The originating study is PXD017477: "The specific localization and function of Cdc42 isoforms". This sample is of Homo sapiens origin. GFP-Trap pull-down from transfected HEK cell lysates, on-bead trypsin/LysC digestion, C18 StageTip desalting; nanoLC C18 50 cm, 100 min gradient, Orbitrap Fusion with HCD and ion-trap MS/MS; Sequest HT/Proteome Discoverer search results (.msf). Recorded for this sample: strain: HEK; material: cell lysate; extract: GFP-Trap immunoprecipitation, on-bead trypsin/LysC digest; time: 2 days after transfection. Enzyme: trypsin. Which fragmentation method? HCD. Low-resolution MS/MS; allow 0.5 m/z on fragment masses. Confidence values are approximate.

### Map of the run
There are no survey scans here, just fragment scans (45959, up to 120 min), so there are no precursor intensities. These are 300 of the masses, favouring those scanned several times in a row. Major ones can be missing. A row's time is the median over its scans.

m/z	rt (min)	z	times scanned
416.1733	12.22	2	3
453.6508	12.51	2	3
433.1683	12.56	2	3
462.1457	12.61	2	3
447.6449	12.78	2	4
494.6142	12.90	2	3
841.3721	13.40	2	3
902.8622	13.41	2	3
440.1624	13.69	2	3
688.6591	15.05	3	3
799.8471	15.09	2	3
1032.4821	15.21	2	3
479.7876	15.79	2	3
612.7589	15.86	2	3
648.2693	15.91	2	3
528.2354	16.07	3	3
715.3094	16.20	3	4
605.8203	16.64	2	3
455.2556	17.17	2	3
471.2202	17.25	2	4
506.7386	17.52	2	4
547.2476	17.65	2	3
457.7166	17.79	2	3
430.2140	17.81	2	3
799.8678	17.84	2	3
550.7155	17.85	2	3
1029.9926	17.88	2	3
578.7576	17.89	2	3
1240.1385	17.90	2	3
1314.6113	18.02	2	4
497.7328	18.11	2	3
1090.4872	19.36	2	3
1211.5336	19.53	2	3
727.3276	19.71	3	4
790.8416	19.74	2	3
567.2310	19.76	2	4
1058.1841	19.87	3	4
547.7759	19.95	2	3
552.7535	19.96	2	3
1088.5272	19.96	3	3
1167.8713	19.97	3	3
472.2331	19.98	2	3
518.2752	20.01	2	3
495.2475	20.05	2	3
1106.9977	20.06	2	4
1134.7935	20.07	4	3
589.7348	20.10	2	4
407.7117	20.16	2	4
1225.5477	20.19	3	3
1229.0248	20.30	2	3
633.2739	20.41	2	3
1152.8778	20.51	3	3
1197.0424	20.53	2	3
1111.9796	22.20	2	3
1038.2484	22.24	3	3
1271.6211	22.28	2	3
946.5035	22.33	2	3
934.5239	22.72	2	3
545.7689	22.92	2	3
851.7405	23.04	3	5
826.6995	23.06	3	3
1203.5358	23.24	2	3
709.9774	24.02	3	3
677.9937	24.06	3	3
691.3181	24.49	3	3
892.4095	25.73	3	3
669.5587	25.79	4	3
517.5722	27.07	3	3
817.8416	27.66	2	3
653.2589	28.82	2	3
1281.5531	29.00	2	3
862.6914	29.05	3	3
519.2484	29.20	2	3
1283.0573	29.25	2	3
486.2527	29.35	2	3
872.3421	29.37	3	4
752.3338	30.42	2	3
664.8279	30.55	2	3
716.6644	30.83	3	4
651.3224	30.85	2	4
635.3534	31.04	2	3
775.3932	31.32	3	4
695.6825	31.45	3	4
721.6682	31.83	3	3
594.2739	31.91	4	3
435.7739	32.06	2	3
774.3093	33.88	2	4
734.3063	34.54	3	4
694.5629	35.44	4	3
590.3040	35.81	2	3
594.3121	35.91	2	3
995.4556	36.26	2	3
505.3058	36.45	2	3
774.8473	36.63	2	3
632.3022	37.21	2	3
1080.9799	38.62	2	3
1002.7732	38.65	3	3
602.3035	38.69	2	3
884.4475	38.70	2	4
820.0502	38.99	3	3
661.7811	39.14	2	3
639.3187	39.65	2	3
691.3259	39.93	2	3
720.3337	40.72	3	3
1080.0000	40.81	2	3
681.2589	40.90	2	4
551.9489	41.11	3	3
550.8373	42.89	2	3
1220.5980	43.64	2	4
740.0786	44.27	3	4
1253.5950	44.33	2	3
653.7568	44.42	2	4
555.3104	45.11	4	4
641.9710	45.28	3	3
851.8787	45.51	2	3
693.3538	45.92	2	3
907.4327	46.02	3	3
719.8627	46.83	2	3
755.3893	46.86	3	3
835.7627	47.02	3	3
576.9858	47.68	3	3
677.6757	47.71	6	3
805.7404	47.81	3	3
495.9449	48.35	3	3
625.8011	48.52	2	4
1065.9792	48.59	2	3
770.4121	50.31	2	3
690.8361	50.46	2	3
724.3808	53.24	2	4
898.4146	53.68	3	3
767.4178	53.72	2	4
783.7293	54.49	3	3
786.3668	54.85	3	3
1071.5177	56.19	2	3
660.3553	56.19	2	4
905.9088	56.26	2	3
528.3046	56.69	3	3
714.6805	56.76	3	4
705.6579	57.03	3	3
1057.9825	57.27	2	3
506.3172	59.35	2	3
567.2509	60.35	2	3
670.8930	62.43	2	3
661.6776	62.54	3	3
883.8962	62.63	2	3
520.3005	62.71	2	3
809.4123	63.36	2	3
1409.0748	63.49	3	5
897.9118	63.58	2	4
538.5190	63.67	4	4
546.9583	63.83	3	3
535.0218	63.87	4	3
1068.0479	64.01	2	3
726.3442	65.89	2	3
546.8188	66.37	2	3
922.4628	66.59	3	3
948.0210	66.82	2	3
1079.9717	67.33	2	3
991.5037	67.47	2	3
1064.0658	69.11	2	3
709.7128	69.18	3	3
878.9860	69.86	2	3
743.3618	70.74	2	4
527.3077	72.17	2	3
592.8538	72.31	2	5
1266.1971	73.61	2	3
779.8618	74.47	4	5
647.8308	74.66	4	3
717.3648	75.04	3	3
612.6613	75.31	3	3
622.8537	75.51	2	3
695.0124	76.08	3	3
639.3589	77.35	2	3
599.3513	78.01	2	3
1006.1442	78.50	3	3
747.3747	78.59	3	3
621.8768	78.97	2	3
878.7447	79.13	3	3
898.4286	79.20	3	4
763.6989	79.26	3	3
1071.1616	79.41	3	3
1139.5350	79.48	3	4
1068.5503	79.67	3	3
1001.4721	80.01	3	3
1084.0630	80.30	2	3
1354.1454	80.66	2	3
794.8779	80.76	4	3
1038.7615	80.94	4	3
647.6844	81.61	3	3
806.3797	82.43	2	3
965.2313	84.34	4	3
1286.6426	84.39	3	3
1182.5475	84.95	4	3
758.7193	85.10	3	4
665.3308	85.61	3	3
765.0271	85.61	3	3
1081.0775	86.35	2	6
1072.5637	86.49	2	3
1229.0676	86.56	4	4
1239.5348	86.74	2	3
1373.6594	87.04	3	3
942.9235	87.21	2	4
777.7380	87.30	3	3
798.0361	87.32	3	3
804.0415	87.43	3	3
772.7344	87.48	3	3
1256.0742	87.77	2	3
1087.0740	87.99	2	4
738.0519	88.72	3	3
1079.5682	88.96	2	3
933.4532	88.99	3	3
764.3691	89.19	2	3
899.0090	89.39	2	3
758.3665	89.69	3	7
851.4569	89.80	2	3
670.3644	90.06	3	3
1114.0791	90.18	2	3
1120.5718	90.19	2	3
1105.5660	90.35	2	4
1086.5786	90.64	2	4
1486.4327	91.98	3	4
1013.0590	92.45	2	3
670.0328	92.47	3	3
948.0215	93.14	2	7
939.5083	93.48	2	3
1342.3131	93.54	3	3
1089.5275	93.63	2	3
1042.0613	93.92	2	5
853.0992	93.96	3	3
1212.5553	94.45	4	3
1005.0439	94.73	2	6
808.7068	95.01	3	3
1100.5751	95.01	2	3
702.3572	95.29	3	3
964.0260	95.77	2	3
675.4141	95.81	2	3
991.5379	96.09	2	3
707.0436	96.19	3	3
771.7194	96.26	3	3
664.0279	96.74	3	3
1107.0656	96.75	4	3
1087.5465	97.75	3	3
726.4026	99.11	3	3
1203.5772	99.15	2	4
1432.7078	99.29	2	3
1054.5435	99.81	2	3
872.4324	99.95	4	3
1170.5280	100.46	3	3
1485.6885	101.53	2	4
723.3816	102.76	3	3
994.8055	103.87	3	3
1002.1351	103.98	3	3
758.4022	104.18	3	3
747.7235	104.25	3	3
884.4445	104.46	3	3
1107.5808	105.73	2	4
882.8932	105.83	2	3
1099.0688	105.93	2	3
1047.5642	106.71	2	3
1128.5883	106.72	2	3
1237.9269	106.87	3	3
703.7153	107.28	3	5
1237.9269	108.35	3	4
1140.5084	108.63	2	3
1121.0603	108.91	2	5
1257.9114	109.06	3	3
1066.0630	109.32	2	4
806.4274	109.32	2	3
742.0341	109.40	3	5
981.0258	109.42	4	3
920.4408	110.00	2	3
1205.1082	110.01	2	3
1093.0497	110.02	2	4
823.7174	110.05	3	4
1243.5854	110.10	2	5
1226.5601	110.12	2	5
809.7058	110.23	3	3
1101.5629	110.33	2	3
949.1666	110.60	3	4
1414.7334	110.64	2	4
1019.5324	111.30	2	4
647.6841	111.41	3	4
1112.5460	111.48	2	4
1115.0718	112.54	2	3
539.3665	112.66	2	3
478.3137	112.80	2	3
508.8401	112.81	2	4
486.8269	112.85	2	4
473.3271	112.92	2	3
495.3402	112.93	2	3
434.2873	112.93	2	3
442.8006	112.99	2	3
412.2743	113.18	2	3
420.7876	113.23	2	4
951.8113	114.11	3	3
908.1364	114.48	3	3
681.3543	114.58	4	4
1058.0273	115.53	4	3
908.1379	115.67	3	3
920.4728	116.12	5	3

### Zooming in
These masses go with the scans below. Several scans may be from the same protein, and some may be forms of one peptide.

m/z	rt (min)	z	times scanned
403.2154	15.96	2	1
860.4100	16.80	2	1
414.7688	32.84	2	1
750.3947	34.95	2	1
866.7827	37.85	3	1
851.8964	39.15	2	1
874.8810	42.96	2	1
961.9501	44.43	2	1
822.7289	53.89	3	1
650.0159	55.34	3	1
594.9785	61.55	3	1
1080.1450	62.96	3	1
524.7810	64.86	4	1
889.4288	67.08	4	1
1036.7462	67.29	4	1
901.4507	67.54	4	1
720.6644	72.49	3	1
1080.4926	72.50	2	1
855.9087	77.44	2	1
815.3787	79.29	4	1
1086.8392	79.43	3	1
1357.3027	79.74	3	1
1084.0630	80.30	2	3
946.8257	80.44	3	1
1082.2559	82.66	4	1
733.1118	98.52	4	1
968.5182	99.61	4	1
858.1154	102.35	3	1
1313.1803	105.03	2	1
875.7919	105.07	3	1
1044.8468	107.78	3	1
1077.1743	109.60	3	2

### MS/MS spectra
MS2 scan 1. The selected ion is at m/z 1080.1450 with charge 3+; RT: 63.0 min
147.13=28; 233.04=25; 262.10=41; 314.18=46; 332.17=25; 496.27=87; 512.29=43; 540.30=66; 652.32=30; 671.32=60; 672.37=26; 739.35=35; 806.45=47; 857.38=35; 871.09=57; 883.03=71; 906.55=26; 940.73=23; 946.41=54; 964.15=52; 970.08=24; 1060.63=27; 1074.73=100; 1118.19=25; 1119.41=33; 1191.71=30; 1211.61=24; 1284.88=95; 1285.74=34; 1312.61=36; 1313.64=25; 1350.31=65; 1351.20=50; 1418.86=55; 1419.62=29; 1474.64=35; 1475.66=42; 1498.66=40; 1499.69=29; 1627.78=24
Assignments:
147.13  y1
233.04  b2
262.10  y2
314.18  b3-H2O
332.17  b3
496.27  y4
512.29  a5
540.30  b5
652.32  y6
671.32  b6
672.37  b6 M+1
739.35  y7
806.45  b13(2+)
857.38  b7
871.09  b14(2+)
883.03  y16(2+)
906.55  b15(2+)
946.41  y24(3+)
964.15  b16(2+)
970.08  y25(3+)
1060.63  y19(2+)
1118.19  y20(2+)
1119.41  b9
1191.71  y21(2+)
1211.61  y11
1284.88  y22(2+)
1312.61  y12
1313.64  y12 M+1
1350.31  y23(2+)
1418.86  y24(2+)
1474.64  b12
1498.66  y14
1499.69  y14 M+1
1627.78  y15
Peptide: MTVAHMWFDNQIHEADTTENQSGVSFDK, 0.99

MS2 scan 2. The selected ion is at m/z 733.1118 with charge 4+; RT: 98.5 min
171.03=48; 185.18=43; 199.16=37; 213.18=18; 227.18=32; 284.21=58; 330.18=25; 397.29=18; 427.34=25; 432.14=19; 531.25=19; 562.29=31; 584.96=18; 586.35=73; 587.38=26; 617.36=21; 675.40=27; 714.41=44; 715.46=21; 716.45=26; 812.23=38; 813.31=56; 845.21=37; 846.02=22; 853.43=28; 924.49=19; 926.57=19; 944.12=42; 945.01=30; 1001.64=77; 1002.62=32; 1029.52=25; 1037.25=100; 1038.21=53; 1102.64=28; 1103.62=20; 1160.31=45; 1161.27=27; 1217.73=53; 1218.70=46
Assignments:
171.03  b2
284.21  b3
330.18  y3-NH3
397.29  b4
562.29  y6
675.40  y7
812.23  y24(3+)
845.21  y25(3+)
926.57  b9
944.12  y28(3+)
1102.64  y11
1103.62  y11 M+1
1160.31  y23(2+)
1217.73  y24(2+)
Peptide: VAILVDD[-18.0106]M[+15.9949]ADTCGTICHAADKLLSAGATR, 0.20; VAILVD[-18.0106]DM[+15.9949]ADTCGTICHAADKLLSAGATR, 0.15

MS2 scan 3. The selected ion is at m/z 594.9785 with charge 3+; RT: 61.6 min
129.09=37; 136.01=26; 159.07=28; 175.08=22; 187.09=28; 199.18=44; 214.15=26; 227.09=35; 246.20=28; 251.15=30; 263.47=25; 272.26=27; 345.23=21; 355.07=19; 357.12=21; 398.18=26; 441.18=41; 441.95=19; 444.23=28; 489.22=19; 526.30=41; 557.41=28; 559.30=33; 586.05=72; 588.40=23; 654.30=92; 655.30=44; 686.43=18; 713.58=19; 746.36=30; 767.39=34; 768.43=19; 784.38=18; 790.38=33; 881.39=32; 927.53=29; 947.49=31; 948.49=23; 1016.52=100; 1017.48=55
Assignments:
129.09  y1-H2O
246.20  y2
251.15  b2
398.18  b3
489.22  y4
526.30  b4
588.40  y5
654.30  b5
655.30  b5 M+1
767.39  b6
768.43  b6 M+1
790.38  y7
1016.52  y9
1017.48  y9 M+1
Peptide: HLFQQLPEMAVQDVK, 0.99

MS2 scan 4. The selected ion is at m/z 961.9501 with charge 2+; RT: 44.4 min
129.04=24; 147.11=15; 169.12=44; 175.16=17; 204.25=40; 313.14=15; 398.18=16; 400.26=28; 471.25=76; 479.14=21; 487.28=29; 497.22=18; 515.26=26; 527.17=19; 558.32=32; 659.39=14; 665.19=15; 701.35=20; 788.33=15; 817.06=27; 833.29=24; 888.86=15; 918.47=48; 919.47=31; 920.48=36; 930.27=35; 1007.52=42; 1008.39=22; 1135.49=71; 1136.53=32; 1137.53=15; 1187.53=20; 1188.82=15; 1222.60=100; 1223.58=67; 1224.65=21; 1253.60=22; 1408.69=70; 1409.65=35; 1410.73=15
Assignments:
129.04  y1-H2O
147.11  y1 or a2
175.16  b2
204.25  y2
398.18  b5-H2O
471.25  y5
487.28  a6
497.22  b6-H2O
515.26  b6
558.32  y6
659.39  y7
701.35  b7
788.33  b8
833.29  y9
918.47  y20(2+)
920.48  y10
1007.52  y11
1008.39  y11 M+1
1135.49  y13
1136.53  y13 M+1
1222.60  y14
1223.58  y14 M+1
1408.69  y15
1409.65  y15 M+1
Peptide: SSSGPVWSGASSACTSPAVGK, 0.90

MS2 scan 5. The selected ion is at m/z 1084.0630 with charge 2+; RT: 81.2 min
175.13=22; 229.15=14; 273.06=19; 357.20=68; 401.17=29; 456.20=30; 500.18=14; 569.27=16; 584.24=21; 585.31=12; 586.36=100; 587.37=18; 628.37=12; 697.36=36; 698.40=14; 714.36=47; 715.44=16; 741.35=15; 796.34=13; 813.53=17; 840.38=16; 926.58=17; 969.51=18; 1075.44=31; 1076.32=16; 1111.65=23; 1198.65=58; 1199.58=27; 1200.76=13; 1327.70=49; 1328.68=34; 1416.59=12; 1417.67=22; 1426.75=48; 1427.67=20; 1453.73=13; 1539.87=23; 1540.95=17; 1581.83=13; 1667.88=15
Assignments: -
Peptide: no peptide assigned

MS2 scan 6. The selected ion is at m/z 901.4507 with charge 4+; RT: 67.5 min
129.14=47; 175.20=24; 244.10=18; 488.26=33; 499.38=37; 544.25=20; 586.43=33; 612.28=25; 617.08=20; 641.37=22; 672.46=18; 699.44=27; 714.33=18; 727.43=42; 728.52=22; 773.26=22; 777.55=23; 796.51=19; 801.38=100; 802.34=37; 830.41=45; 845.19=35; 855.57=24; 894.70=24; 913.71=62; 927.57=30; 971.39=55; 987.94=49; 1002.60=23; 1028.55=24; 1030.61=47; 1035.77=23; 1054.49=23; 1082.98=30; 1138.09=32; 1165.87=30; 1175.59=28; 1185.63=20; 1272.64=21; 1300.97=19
Assignments:
175.20  y1
499.38  y4
612.28  y5
672.46  b19(3+)
727.43  y6
728.52  y6 M+1
777.55  y20(3+)
845.19  y15(2+)
855.57  y7
913.71  y16(2+)
987.94  y26(3+)
1002.60  y8
1030.61  y27(3+)
1035.77  y18(2+)
1054.49  b11
1165.87  y20(2+)
1185.63  b12
1272.64  b13
1300.97  b25(2+)
Peptide: GNSVGVKPDAEMSPYMLHTTLGNEAFKDIPVQR at M+1, 0.90

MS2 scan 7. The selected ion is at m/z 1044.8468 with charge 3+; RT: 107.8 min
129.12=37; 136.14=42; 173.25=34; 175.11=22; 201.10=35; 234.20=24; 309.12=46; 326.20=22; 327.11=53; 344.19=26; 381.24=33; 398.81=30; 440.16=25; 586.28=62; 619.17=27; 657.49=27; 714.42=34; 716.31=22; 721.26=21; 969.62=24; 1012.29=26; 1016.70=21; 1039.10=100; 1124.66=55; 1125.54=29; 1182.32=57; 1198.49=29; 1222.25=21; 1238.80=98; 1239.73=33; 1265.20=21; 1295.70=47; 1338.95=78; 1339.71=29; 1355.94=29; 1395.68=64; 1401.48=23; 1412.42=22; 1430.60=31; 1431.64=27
Assignments:
136.14  imm Y
175.11  y1
326.20  b3-H2O
327.11  b3-NH3
344.19  b3
440.16  b4-NH3
657.49  b6
716.31  y13(2+)
721.26  y6
969.62  y17(2+)
1039.10  p-H2O(3+)
1124.66  y19(2+)
1182.32  y20(2+)
1238.80  y21(2+)
1338.95  y23(2+)
1395.68  y24(2+)
1430.60  y13
1431.64  y13 M+1
Peptide: QSQLSLLDYFLQEHGSYTTEAFLSAQR, 0.90

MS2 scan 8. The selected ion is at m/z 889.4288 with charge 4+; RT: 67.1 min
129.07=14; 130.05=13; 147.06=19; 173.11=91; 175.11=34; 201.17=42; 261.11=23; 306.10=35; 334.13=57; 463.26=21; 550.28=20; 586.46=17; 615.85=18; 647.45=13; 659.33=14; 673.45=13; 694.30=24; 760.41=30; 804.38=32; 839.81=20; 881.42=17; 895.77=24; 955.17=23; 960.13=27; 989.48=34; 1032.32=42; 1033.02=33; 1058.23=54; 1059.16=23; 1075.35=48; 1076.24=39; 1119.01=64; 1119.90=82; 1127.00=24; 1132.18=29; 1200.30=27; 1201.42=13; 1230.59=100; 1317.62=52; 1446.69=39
Assignments:
129.07  y1-H2O
147.06  y1
173.11  a2
201.17  b2
647.45  b12(2+)
673.45  y20(3+)
694.30  y13(2+)
895.77  y18(2+)
955.17  y28(3+) or b18(2+)
960.13  y19(2+)
989.48  y29(3+)
1032.32  y30(3+)
1058.23  y21(2+)
1075.35  y31(3+)
1119.01  y32(3+)
1200.30  y23(2+)
1446.69  b28(2+)
Peptide: SIMEECGGVHIHFPVEGSGSDTVVIRGPSSDVEK, 0.90

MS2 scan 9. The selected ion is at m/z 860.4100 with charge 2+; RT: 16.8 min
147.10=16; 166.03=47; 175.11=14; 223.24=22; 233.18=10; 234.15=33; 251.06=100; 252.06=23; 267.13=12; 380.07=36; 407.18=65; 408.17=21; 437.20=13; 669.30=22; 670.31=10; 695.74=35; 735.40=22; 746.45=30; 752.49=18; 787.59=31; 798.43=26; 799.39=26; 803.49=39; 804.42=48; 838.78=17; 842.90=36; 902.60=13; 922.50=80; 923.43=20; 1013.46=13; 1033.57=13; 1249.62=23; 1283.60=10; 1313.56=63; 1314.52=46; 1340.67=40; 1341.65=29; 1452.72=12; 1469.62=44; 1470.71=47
Assignments:
147.10  y1
223.24  a2
233.18  b2-H2O
251.06  b2
380.07  b3
437.20  b4
669.30  b6
670.31  b6 M+1
735.40  y14(2+)
787.59  b15(2+)
798.43  b7
922.50  y9
923.43  y9 M+1
1033.57  y10-H2O
1283.60  y12
1340.67  y13
1341.65  y13 M+1
1452.72  y14-NH3
1469.62  y14
1470.71  y14 M+1
Peptide: IHEGCEEPATHNALAK, 0.90

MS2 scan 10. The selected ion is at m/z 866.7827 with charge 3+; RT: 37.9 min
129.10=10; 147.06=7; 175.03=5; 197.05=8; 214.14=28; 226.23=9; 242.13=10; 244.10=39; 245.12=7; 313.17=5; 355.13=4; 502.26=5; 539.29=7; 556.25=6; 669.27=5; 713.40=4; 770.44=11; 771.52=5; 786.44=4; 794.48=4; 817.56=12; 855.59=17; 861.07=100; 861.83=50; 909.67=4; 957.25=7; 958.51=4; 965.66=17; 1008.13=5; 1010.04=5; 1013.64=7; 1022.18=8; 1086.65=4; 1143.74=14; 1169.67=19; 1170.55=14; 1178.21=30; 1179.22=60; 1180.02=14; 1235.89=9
Assignments:
129.10  y1-H2O
147.06  y1
214.14  a2
226.23  y2-H2O
242.13  b2
244.10  y2
313.17  b3
355.13  y3-NH3
786.44  y21(3+)
855.59  b15(2+)
861.07  p-H2O(3+)
965.66  y17(2+) or b17(2+)
1022.18  y18(2+) or b18(2+)
1086.65  y19(2+)
1143.74  y20(2+)
1178.21  b21(2+)
1179.22  y21(2+)
1235.89  y22(2+)
Peptide: QIANEIPVSSNRRDEYGLPSQPK, 0.99

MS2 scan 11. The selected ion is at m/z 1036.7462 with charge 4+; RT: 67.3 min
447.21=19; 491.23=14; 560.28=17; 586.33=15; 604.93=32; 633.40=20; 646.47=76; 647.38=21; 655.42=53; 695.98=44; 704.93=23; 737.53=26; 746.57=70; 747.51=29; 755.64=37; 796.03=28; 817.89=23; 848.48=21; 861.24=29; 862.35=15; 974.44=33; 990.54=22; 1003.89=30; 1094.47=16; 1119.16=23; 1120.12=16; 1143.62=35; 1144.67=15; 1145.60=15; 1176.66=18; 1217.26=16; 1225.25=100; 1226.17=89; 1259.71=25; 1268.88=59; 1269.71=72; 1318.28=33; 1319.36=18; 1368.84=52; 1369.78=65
Assignments:
447.21  y4
491.23  b9(2+)
560.28  y5
604.93  b11(2+)
655.42  b12(2+)
704.93  b13(2+)
746.57  y22(3+)
755.64  b14(2+)
848.48  b16(2+)
861.24  y7
862.35  y7 M+1
974.44  y8
990.54  y19(2+)
1094.47  b10
1119.16  y22(2+)
1176.66  y23(2+) or y10
1225.25  y24(2+)
1268.88  y25(2+)
1318.28  y26(2+)
1368.84  y27(2+)
Peptide: TNHIGHTGYLNTVTVSPDGSLCASGGKDGQAMLWDLNEGK, 0.90

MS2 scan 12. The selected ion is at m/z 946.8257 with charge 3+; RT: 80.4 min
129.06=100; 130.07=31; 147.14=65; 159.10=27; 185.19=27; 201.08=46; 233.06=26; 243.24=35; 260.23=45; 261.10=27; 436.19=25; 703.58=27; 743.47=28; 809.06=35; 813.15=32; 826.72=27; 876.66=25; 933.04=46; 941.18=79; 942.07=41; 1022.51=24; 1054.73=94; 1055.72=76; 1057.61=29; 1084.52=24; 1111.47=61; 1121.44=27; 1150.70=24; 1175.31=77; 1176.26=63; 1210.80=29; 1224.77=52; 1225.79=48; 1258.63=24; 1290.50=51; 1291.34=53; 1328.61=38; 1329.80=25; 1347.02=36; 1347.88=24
Assignments:
129.06  y1-H2O
147.14  y1
201.08  a2
260.23  y2
703.58  b19(3+)
809.06  y21(3+)
826.72  b15(2+)
876.66  b16(2+)
933.04  b17(2+)
941.18  p-H2O(3+)
1054.73  b19(2+)
1111.47  b20(2+)
1175.31  b21(2+)
1224.77  b22(2+)
1290.50  b23(2+)
1347.02  b24(2+)
Peptide: EVADEVTRPRPSGEEVLQDIQVMLK, 0.85

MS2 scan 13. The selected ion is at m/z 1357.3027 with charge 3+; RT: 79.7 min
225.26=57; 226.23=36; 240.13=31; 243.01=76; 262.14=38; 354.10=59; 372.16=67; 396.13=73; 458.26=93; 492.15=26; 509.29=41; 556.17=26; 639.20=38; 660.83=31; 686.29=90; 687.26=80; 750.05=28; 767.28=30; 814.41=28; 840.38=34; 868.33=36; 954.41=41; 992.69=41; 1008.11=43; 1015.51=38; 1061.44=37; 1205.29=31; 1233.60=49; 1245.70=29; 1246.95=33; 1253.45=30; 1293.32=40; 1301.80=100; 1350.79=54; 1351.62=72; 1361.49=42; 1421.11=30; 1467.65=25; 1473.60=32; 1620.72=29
Assignments:
243.01  b2
262.14  y2
354.10  b3-H2O
372.16  b3
458.26  y4
639.20  b6
686.29  y6
767.28  b7
814.41  y7
868.33  b8
1015.51  y9
1233.60  y33(3+)
1245.70  y11
1253.45  y22(2+)
1301.80  y23(2+)
1467.65  b13
1473.60  y13
1620.72  y14
Peptide: QNEPGLQTEDVQKPPLQMDNSVFLDDDSNQPMPVSR at M+1, 0.80

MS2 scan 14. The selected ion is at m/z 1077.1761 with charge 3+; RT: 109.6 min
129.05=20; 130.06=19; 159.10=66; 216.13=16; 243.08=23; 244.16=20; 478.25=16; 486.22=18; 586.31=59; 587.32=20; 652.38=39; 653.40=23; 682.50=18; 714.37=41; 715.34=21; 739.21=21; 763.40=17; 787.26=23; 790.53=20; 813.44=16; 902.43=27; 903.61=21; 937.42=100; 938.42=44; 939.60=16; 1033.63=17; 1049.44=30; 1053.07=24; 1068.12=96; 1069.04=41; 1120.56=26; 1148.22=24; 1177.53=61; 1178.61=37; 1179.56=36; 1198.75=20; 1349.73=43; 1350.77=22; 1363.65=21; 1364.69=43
Assignments:
129.05  a1
159.10  imm W
216.13  a2
652.38  y7
682.50  b12(2+)
739.21  b13(2+)
787.26  b7
790.53  b14(2+)
902.43  b8
937.42  y10
938.42  y10 M+1
1049.44  b9
1120.56  b10
1177.53  b11
1178.61  b11 M+1
1179.56  y12
1349.73  y14
1350.77  y14 M+1
1363.65  b12
Peptide: RSDAEEVDFAGWLCSTIGLNQPSTPTHAAGV, 0.90

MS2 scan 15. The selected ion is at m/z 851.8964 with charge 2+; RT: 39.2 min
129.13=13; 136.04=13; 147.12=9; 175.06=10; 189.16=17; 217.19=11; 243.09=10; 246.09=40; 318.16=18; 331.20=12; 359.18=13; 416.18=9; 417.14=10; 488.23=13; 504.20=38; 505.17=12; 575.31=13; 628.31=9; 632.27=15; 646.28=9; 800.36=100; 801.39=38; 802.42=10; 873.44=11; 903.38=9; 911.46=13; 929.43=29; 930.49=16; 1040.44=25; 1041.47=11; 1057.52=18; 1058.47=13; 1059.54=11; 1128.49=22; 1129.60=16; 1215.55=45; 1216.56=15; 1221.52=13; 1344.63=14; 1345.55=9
Assignments:
129.13  y1-H2O
147.12  y1
243.09  y2-H2O
246.09  b3
318.16  y3
331.20  a4
359.18  b4
488.23  b5
504.20  y4
505.17  y4 M+1
575.31  y5 or b6
628.31  b7-H2O
632.27  y6
646.28  b7
800.36  y8
801.39  y8 M+1
903.38  b9
911.46  y9-H2O
929.43  y9
930.49  y9 M+1
1040.44  y10-NH3
1041.47  y10-NH3 M+1
1057.52  y10
1058.47  y10 M+1
1128.49  y11 or b12
1215.55  y12
1216.56  y12 M+1
1344.63  y13
1345.55  y13 M+1
Peptide: AACLESAQEPAGAWGNK, 0.90

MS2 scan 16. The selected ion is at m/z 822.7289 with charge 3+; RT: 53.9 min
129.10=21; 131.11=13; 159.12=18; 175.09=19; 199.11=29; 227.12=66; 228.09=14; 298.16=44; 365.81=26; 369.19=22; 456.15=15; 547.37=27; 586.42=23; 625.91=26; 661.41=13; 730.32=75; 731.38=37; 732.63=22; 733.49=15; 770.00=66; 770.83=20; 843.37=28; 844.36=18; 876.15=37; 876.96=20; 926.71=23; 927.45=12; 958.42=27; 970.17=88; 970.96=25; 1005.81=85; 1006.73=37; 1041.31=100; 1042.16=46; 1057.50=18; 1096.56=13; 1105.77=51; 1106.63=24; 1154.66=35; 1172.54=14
Assignments:
131.11  a2
159.12  b2
175.09  y1
365.81  y6(2+)
456.15  b5
730.32  y6
731.38  y6 M+1
770.00  y21(3+)
843.37  y7
844.36  y7 M+1
876.15  y15(2+)
926.71  y16(2+)
958.42  y8
970.17  y17(2+)
1005.81  y18(2+)
1041.31  y19(2+)
1057.50  y9
1096.56  y20-H2O(2+)
1105.77  y20(2+)
1172.54  y10
Peptide: ASPEAASTPRDPIDVDLPEEAER at M+1, 0.75

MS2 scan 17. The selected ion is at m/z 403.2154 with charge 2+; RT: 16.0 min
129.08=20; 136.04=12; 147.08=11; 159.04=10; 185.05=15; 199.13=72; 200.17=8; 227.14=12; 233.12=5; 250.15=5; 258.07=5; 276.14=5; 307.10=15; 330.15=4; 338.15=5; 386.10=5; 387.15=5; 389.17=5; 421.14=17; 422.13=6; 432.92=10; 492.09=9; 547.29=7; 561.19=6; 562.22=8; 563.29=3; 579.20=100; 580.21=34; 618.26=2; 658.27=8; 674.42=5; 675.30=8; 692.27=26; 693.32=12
Assignments:
129.08  y1-H2O
147.08  y1
199.13  a2
227.14  b2
233.12  y2-NH3
250.15  y2
307.10  y3
421.14  y4
422.13  y4 M+1
492.09  y5
561.19  y6-H2O
562.22  y6-NH3
563.29  y6-NH3 M+1
579.20  y6
580.21  y6 M+1
674.42  y7-H2O
675.30  y7-NH3
692.27  y7
693.32  y7 M+1
Peptide: IISANGCK, 0.90

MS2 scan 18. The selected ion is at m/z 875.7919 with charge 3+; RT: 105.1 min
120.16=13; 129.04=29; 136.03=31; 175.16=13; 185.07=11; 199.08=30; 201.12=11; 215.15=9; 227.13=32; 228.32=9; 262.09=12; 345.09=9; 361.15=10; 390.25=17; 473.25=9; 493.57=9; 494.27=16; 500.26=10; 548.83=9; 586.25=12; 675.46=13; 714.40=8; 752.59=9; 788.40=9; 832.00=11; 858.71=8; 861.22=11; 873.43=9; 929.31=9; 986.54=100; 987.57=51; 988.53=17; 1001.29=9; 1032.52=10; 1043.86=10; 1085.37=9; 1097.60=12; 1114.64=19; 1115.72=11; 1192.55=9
Assignments:
120.16  imm F
136.03  imm Y
175.16  y1
199.08  a2
227.13  b2
262.09  y2
361.15  y3
390.25  b3
586.25  b5-H2O
788.40  y7
986.54  y9
987.57  y9 M+1
1032.52  b9
1097.60  y10-NH3
1114.64  y10
1115.72  y10 M+1
Peptide: ILYITPEMAASSSFQPTLNSLVSR, 0.90

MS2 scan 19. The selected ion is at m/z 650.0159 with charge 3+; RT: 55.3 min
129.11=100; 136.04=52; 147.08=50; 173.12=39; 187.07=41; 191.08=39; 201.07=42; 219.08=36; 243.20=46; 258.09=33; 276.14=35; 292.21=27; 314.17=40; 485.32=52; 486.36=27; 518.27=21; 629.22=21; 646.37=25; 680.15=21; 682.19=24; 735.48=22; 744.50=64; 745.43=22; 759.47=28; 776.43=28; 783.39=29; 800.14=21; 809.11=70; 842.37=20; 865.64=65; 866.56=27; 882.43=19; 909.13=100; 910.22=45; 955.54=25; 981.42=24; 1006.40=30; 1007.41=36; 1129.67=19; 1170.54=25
Assignments:
129.11  y1-H2O
147.08  y1
191.08  a2
201.07  b2-H2O
219.08  b2
276.14  y2
314.17  b3-H2O
518.27  y4
629.22  y10(2+) or y5-NH3
646.37  y5
680.15  y11(2+)
735.48  y12-H2O(2+)
744.50  y12(2+)
759.47  y6
800.14  y13-H2O(2+)
809.11  y13(2+)
865.64  y14(2+)
909.13  y15(2+)
1129.67  y9
Peptide: MSLEETKEQILKLEEK, 0.99

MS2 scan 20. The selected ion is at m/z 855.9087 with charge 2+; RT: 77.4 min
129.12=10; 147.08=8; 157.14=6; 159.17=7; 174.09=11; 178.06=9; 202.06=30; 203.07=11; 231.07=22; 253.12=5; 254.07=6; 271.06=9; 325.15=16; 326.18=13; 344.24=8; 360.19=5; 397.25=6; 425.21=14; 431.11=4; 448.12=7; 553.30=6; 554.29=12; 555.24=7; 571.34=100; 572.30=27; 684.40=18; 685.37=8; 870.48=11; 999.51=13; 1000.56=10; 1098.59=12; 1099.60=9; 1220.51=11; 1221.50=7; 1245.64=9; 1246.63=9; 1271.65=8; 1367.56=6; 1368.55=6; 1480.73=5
Assignments: -
Peptide: unidentified

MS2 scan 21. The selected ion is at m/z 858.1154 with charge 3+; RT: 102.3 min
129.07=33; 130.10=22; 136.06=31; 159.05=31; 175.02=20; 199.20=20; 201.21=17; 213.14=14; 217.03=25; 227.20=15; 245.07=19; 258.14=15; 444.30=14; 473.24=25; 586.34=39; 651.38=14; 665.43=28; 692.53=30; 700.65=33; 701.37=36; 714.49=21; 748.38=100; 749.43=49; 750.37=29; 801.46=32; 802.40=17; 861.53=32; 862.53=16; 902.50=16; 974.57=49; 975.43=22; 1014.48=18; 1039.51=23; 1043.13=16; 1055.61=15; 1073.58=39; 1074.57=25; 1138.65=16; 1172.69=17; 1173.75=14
Assignments:
129.07  y1-H2O
159.05  imm W
217.03  b2
258.14  y2-H2O
444.30  b4
473.24  a5
651.38  y5
665.43  b11(2+)
700.65  b12(2+)
748.38  y6
749.43  y6 M+1
861.53  y7
862.53  y7 M+1
974.57  y8
975.43  y8 M+1
1014.48  b9
1055.61  y9-H2O
1073.58  y9
1074.57  y9 M+1
1172.69  y10
1173.75  y10 M+1
Peptide: TDLNGKQQEWEAVVLIPFIDEK, 0.90

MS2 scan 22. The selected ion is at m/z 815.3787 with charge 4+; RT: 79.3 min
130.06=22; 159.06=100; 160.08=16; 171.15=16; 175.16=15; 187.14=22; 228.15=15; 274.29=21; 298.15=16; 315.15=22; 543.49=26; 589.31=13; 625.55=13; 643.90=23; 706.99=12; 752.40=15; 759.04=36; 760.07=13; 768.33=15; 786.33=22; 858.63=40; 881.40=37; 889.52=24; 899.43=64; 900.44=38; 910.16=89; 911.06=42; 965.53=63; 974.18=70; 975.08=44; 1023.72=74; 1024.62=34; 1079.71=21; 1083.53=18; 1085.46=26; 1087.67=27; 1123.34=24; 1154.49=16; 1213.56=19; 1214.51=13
Assignments:
159.06  imm W
175.16  y1
274.29  y2
543.49  b11(2+)
589.31  y4
752.40  y5
759.04  y12(2+)
768.33  b9-H2O
786.33  b9
858.63  y14(2+)
881.40  b10-H2O
889.52  y6
899.43  b10
900.44  b10 M+1
910.16  y15(2+)
974.18  y16(2+)
1023.72  y17(2+)
1079.71  b21-H2O(2+)
1083.53  y8
1085.46  b11
1087.67  y18(2+)
1154.49  y9
1213.56  b12
1214.51  b12 M+1
Peptide: GPGGPGSFELWQVQCAQSFQAGHHYWEVR, 0.90

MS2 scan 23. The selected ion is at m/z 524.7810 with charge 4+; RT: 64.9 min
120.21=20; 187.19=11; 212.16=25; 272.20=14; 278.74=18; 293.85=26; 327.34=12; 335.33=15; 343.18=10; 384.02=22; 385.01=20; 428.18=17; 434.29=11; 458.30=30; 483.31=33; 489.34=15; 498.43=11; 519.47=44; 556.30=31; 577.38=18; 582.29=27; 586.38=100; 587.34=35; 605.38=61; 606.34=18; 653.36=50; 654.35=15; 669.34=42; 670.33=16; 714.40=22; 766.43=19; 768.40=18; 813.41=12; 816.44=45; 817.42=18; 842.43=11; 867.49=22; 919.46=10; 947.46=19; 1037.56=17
Assignments:
272.20  y2 or b3
293.85  y5(2+)
343.18  y3 or b4
489.34  b9(2+)
577.38  b11-H2O(2+)
586.38  y5
587.34  y5 M+1
714.40  y6
Peptide: SLAAGVWEYPPNPKSRAPR, 0.90

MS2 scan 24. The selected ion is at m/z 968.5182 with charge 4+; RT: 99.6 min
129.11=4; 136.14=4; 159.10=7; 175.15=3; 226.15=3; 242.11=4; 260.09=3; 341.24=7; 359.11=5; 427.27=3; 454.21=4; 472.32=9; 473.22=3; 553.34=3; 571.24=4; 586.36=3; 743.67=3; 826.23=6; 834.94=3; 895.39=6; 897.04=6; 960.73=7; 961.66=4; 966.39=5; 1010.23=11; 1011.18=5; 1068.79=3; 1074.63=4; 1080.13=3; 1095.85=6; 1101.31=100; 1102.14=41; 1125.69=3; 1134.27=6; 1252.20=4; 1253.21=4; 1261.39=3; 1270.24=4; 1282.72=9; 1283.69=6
Assignments:
136.14  imm Y
175.15  y1
242.11  b3-H2O
260.09  b3
341.24  b4-H2O
359.11  b4
454.21  b5-H2O
472.32  b5
473.22  b5 M+1
553.34  b6-H2O
571.24  b6
1101.31  y30(3+)
1282.72  y11
1283.69  y11 M+1
Peptide: DGSVLVPPALQSYLGTDRITAPTHVPLQYIGPNQPR, 0.90

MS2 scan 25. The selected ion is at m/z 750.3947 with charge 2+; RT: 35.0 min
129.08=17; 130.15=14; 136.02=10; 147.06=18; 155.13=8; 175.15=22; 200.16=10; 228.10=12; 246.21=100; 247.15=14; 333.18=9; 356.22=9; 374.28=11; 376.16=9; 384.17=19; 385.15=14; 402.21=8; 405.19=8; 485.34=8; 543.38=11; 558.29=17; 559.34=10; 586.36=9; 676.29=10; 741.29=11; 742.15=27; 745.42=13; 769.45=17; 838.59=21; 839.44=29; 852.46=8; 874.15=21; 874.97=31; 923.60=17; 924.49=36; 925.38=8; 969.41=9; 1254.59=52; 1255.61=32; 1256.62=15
Assignments:
175.15  y1
200.16  b2
228.10  y2-H2O
246.21  y2
485.34  b4
586.36  a5 or y10(2+)
741.29  p-H2O(2+)
969.41  b8
1254.59  b11
1255.61  b11 M+1
Peptide: AQERELLEAVDAR, 0.99

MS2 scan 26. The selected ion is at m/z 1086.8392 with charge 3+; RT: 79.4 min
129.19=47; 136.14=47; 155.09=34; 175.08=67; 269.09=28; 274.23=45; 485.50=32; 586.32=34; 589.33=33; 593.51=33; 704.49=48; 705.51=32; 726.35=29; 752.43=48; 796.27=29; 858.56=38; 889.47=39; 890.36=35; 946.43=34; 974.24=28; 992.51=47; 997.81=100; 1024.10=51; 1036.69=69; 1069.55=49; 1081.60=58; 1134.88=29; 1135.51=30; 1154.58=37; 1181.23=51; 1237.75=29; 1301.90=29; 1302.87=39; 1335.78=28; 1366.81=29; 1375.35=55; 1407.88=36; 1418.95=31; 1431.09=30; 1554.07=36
The same neutral mass as scan 22, at another charge and at about the same time. The peaks in common include scan 22's y1, y2, y4, y5, y6, y9, y14(2+) and y16(2+).
Assignments:
136.14  imm Y
155.09  b2
175.08  y1
269.09  b4
274.23  y2
589.33  y4
752.43  y5
858.56  y14(2+)
889.47  y6
946.43  y23(3+)
974.24  y16(2+)
997.81  y25(3+)
1154.58  y9
1301.90  y21(2+)
1335.78  b25(2+)
1366.81  y22-NH3(2+)
1375.35  y22(2+)
1418.95  y23(2+)
Peptide: GPGGPGSFELWQVQCAQSFQAGHHYWEVR, 0.90

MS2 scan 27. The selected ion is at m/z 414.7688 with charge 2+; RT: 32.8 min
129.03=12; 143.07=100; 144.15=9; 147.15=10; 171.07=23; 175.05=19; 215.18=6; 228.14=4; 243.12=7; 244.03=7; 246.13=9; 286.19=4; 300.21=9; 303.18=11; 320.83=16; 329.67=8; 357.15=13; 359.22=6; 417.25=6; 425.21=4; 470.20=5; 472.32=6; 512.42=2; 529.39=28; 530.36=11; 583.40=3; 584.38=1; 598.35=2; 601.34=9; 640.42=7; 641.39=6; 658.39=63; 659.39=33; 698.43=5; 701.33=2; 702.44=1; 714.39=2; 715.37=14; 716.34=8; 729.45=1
Assignments:
143.07  a2
171.07  b2
175.05  y1
228.14  y2-H2O
246.13  y2
286.19  y5(2+)
320.83  y6-H2O(2+)
329.67  y6(2+)
357.15  b4
359.22  y3
470.20  b5
472.32  y4
583.40  b6
584.38  b6 M+1
640.42  y6-H2O
658.39  y6
659.39  y6 M+1
Peptide: GLSVLLAR, 0.99

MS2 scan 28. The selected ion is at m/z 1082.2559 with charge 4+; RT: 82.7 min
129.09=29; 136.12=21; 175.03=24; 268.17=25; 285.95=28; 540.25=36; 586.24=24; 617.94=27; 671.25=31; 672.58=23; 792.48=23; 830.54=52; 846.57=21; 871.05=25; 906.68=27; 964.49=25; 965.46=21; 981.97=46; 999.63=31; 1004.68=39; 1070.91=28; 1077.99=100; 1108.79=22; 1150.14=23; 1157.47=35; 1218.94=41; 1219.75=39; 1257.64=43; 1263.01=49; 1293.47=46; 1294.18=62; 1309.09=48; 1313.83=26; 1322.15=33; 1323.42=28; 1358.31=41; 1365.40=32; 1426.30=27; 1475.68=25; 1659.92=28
Assignments:
175.03  y1
540.25  b5
671.25  b6
672.58  b11-H2O(2+)
846.57  y7
871.05  b14(2+)
906.68  b15(2+)
1004.68  y9
1218.94  y32(3+)
1257.64  y23(2+)
1263.01  y33(3+)
1293.47  y24(2+)
1294.18  b22(2+) or b34(3+)
1313.83  b23-H2O(2+)
1365.40  y36(3+)
1426.30  y26(2+)
Peptide: MTVAHMWFDNQIHEADTTENQSGVSFDKTSATWLALSR at M+1, 0.50; MTVAHMWFDN[Deamidated]QIHEADTTENQSGVSFDKTSATWLALSR, 0.20; MTVAHMWFDNQ[Deamidated]IHEADTTENQSGVSFDKTSATWLALSR, 0.10

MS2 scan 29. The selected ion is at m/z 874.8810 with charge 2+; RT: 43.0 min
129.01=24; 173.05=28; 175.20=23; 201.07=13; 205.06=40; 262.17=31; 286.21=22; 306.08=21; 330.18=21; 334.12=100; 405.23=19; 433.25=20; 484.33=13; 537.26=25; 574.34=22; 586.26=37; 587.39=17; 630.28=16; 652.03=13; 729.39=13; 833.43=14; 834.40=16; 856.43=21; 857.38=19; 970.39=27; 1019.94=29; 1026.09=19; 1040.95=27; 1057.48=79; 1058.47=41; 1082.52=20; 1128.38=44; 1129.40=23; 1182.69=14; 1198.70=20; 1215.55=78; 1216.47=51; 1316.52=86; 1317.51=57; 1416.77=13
Assignments:
175.20  y1
205.06  b2
262.17  y2
306.08  a3
334.12  b3
405.23  a4
433.25  b4
537.26  y4
856.43  y7
970.39  y8
1057.48  y9
1058.47  y9 M+1
1128.38  y10
1129.40  y10 M+1
1215.55  y11
1216.47  y11 M+1
1316.52  y12
1317.51  y12 M+1
Peptide: FGEVTSASNCTDFQSR, 0.90

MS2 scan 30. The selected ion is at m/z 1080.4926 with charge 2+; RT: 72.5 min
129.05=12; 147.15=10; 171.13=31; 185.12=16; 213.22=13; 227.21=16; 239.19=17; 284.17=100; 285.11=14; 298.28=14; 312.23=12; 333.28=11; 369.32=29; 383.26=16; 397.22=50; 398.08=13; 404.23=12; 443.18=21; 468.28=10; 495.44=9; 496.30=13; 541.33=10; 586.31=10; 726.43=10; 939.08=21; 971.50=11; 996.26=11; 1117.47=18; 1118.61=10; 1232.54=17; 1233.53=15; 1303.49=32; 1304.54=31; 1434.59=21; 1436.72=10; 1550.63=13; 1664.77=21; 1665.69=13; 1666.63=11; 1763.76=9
Assignments:
129.05  y1-H2O
147.15  y1
171.13  b2
284.17  b3
333.28  y3
369.32  a4
397.22  b4
398.08  b4 M+1
404.23  y4
468.28  a5
496.30  b5
541.33  y5
726.43  b7
939.08  y18(2+)
1434.59  y14
1664.77  y16
1665.69  y16 M+1
1763.76  y17
Peptide: VAILVDDM[+15.9949]AD[-18.0106]TCGTICHAADK, 0.15; VAILVDDM[+15.9949]ADTCGT[-18.0106]ICHAADK, 0.10; VAILVDDM[+15.9949]ADT[-18.0106]CGTICHAADK, 0.10

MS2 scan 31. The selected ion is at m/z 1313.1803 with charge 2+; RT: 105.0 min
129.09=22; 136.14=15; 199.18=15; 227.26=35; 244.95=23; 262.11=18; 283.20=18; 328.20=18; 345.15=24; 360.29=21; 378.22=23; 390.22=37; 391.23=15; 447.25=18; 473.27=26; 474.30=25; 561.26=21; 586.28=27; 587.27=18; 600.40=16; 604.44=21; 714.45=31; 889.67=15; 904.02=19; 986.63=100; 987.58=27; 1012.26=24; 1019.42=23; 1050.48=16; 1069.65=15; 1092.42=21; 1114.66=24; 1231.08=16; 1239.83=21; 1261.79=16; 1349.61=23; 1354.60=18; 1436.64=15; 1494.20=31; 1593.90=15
Same neutral mass as scan 18, at another charge and at about the same time. Shared peaks include that scan's b2, b3, y2, y9 and y10.
Assignments:
136.14  imm Y
199.18  a2
227.26  b2
262.11  y2
390.22  b3
474.30  y4
561.26  y5
586.28  b5-H2O
604.44  b5
889.67  y8 or y17-H2O(2+)
986.63  y9
987.58  y9 M+1
1114.66  y10
1261.79  y11
1593.90  y15
Peptide: ILYITPEMAASSSFQPTLNSLVSR, 0.90

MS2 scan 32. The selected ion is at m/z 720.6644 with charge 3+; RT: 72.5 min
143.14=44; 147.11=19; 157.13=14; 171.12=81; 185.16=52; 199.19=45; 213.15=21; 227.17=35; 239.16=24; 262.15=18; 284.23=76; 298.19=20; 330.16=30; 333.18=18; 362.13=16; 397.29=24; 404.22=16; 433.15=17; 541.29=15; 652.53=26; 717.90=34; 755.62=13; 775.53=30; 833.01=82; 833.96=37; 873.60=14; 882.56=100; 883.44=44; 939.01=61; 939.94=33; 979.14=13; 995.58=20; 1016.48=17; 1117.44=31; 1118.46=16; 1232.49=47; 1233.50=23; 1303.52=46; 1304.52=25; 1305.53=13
Assignments:
143.14  a2
147.11  y1
171.12  b2
262.15  y2
284.23  b3
333.18  y3
397.29  b4
404.22  y4
541.29  y5
717.90  y14(2+)
775.53  y15(2+)
833.01  y16(2+)
873.60  b8 or y17-H2O(2+)
882.56  y17(2+)
939.01  y18(2+)
995.58  y19(2+)
Peptide: VAILVDDM[+15.9949]AD[-18.0106]TCGTICHAADK, 0.10; VAILVDDM[+15.9949]ADTCGT[-18.0106]ICHAADK, 0.10; VAILVDDM[+15.9949]ADT[-18.0106]CGTICHAADK, 0.10; VAILVDD[-18.0106]M[+15.9949]ADTCGTICHAADK, 0.05

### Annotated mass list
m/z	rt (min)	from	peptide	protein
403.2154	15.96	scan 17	IISANGCK	ATP1A1
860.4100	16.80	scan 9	IHEGCEEPATHNALAK	CLTC
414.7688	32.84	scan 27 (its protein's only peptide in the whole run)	GLSVLLAR	ABHD10 (rests on one peptide)
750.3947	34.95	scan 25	AQERELLEAVDAR	PML
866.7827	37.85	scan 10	QIANEIPVSSNRRDEYGLPSQPK	XRN1
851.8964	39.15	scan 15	AACLESAQEPAGAWGNK	HDLBP
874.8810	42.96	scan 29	FGEVTSASNCTDFQSR	SARS2
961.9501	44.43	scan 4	SSSGPVWSGASSACTSPAVGK	GTSE1
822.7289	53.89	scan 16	ASPEAASTPRDPIDVDLPEEAER at M+1 (uncertain)	PML, if the peptide is right
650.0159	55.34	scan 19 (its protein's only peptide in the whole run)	MSLEETKEQILKLEEK	GPS2 (rests on one peptide)
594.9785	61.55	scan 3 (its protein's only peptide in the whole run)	HLFQQLPEMAVQDVK	FAN1 (rests on one peptide)
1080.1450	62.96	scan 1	MTVAHMWFDNQIHEADTTENQSGVSFDK	ATP1A1
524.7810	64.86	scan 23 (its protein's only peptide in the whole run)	SLAAGVWEYPPNPKSRAPR	GPBP1 (rests on one peptide)
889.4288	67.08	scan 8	SIMEECGGVHIHFPVEGSGSDTVVIRGPSSDVEK	HDLBP
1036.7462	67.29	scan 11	TNHIGHTGYLNTVTVSPDGSLCASGGKDGQAMLWDLNEGK	RACK1
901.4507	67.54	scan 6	GNSVGVKPDAEMSPYMLHTTLGNEAFKDIPVQR at M+1	TDRD7
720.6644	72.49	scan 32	VAILVDDM[+15.9949]AD[-18.0106]TCGTICHAADK (only a guess)	PRPS1 (or a close relative), if the peptide is right
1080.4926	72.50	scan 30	VAILVDDM[+15.9949]AD[-18.0106]TCGTICHAADK (only a guess)	PRPS1 (or a close relative), if the peptide is right
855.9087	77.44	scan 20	unassigned	-
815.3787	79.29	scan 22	GPGGPGSFELWQVQCAQSFQAGHHYWEVR	TRIM65
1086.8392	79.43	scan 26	GPGGPGSFELWQVQCAQSFQAGHHYWEVR	TRIM65
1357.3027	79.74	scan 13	QNEPGLQTEDVQKPPLQMDNSVFLDDDSNQPMPVSR at M+1 (uncertain)	C1orf174, if the peptide is right
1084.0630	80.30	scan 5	unassigned	-
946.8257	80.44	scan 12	EVADEVTRPRPSGEEVLQDIQVMLK	MCM5
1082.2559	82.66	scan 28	MTVAHMWFDNQIHEADTTENQSGVSFDKTSATWLALSR at M+1 (only a guess)	ATP1A1, if the peptide is right
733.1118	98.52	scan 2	VAILVDD[-18.0106]M[+15.9949]ADTCGTICHAADKLLSAGATR (only a guess)	PRPS1, if the peptide is right
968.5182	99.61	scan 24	DGSVLVPPALQSYLGTDRITAPTHVPLQYIGPNQPR	SARS2
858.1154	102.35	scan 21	TDLNGKQQEWEAVVLIPFIDEK	XRN1
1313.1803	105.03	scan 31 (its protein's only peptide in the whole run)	ILYITPEMAASSSFQPTLNSLVSR	RECQL5 (rests on one peptide)
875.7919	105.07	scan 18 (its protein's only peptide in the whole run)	ILYITPEMAASSSFQPTLNSLVSR	RECQL5 (rests on one peptide)
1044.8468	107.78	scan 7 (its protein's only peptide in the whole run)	QSQLSLLDYFLQEHGSYTTEAFLSAQR	PI4KB (rests on one peptide)
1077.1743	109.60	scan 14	RSDAEEVDFAGWLCSTIGLNQPSTPTHAAGV	MAP2K1

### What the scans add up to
- Scans 1 and 17: 2 peptides of Sodium/potassium-transporting ATPase subunit alpha-1 (ATP1A1, P05023). These scans cover residues 205-212 and 386-413 of its 1023 residues. Scan 28 may belong here too.
- Scans 8 and 15: 2 peptides of Vigilin (HDLBP, Q00341). These scans cover residues 51-67 and 678-711 of its 1268 residues.
- Scans 10 and 21: 2 peptides of 5'-3' exoribonuclease 1 (XRN1, Q8IZH2). These scans cover residues 551-572 and 1379-1401 of its 1706 residues.
- Scans 24 and 29: 2 peptides of Serine--tRNA ligase, mitochondrial (SARS2, Q9NP81). These scans cover residues 416-431 and 472-507 of its 518 residues.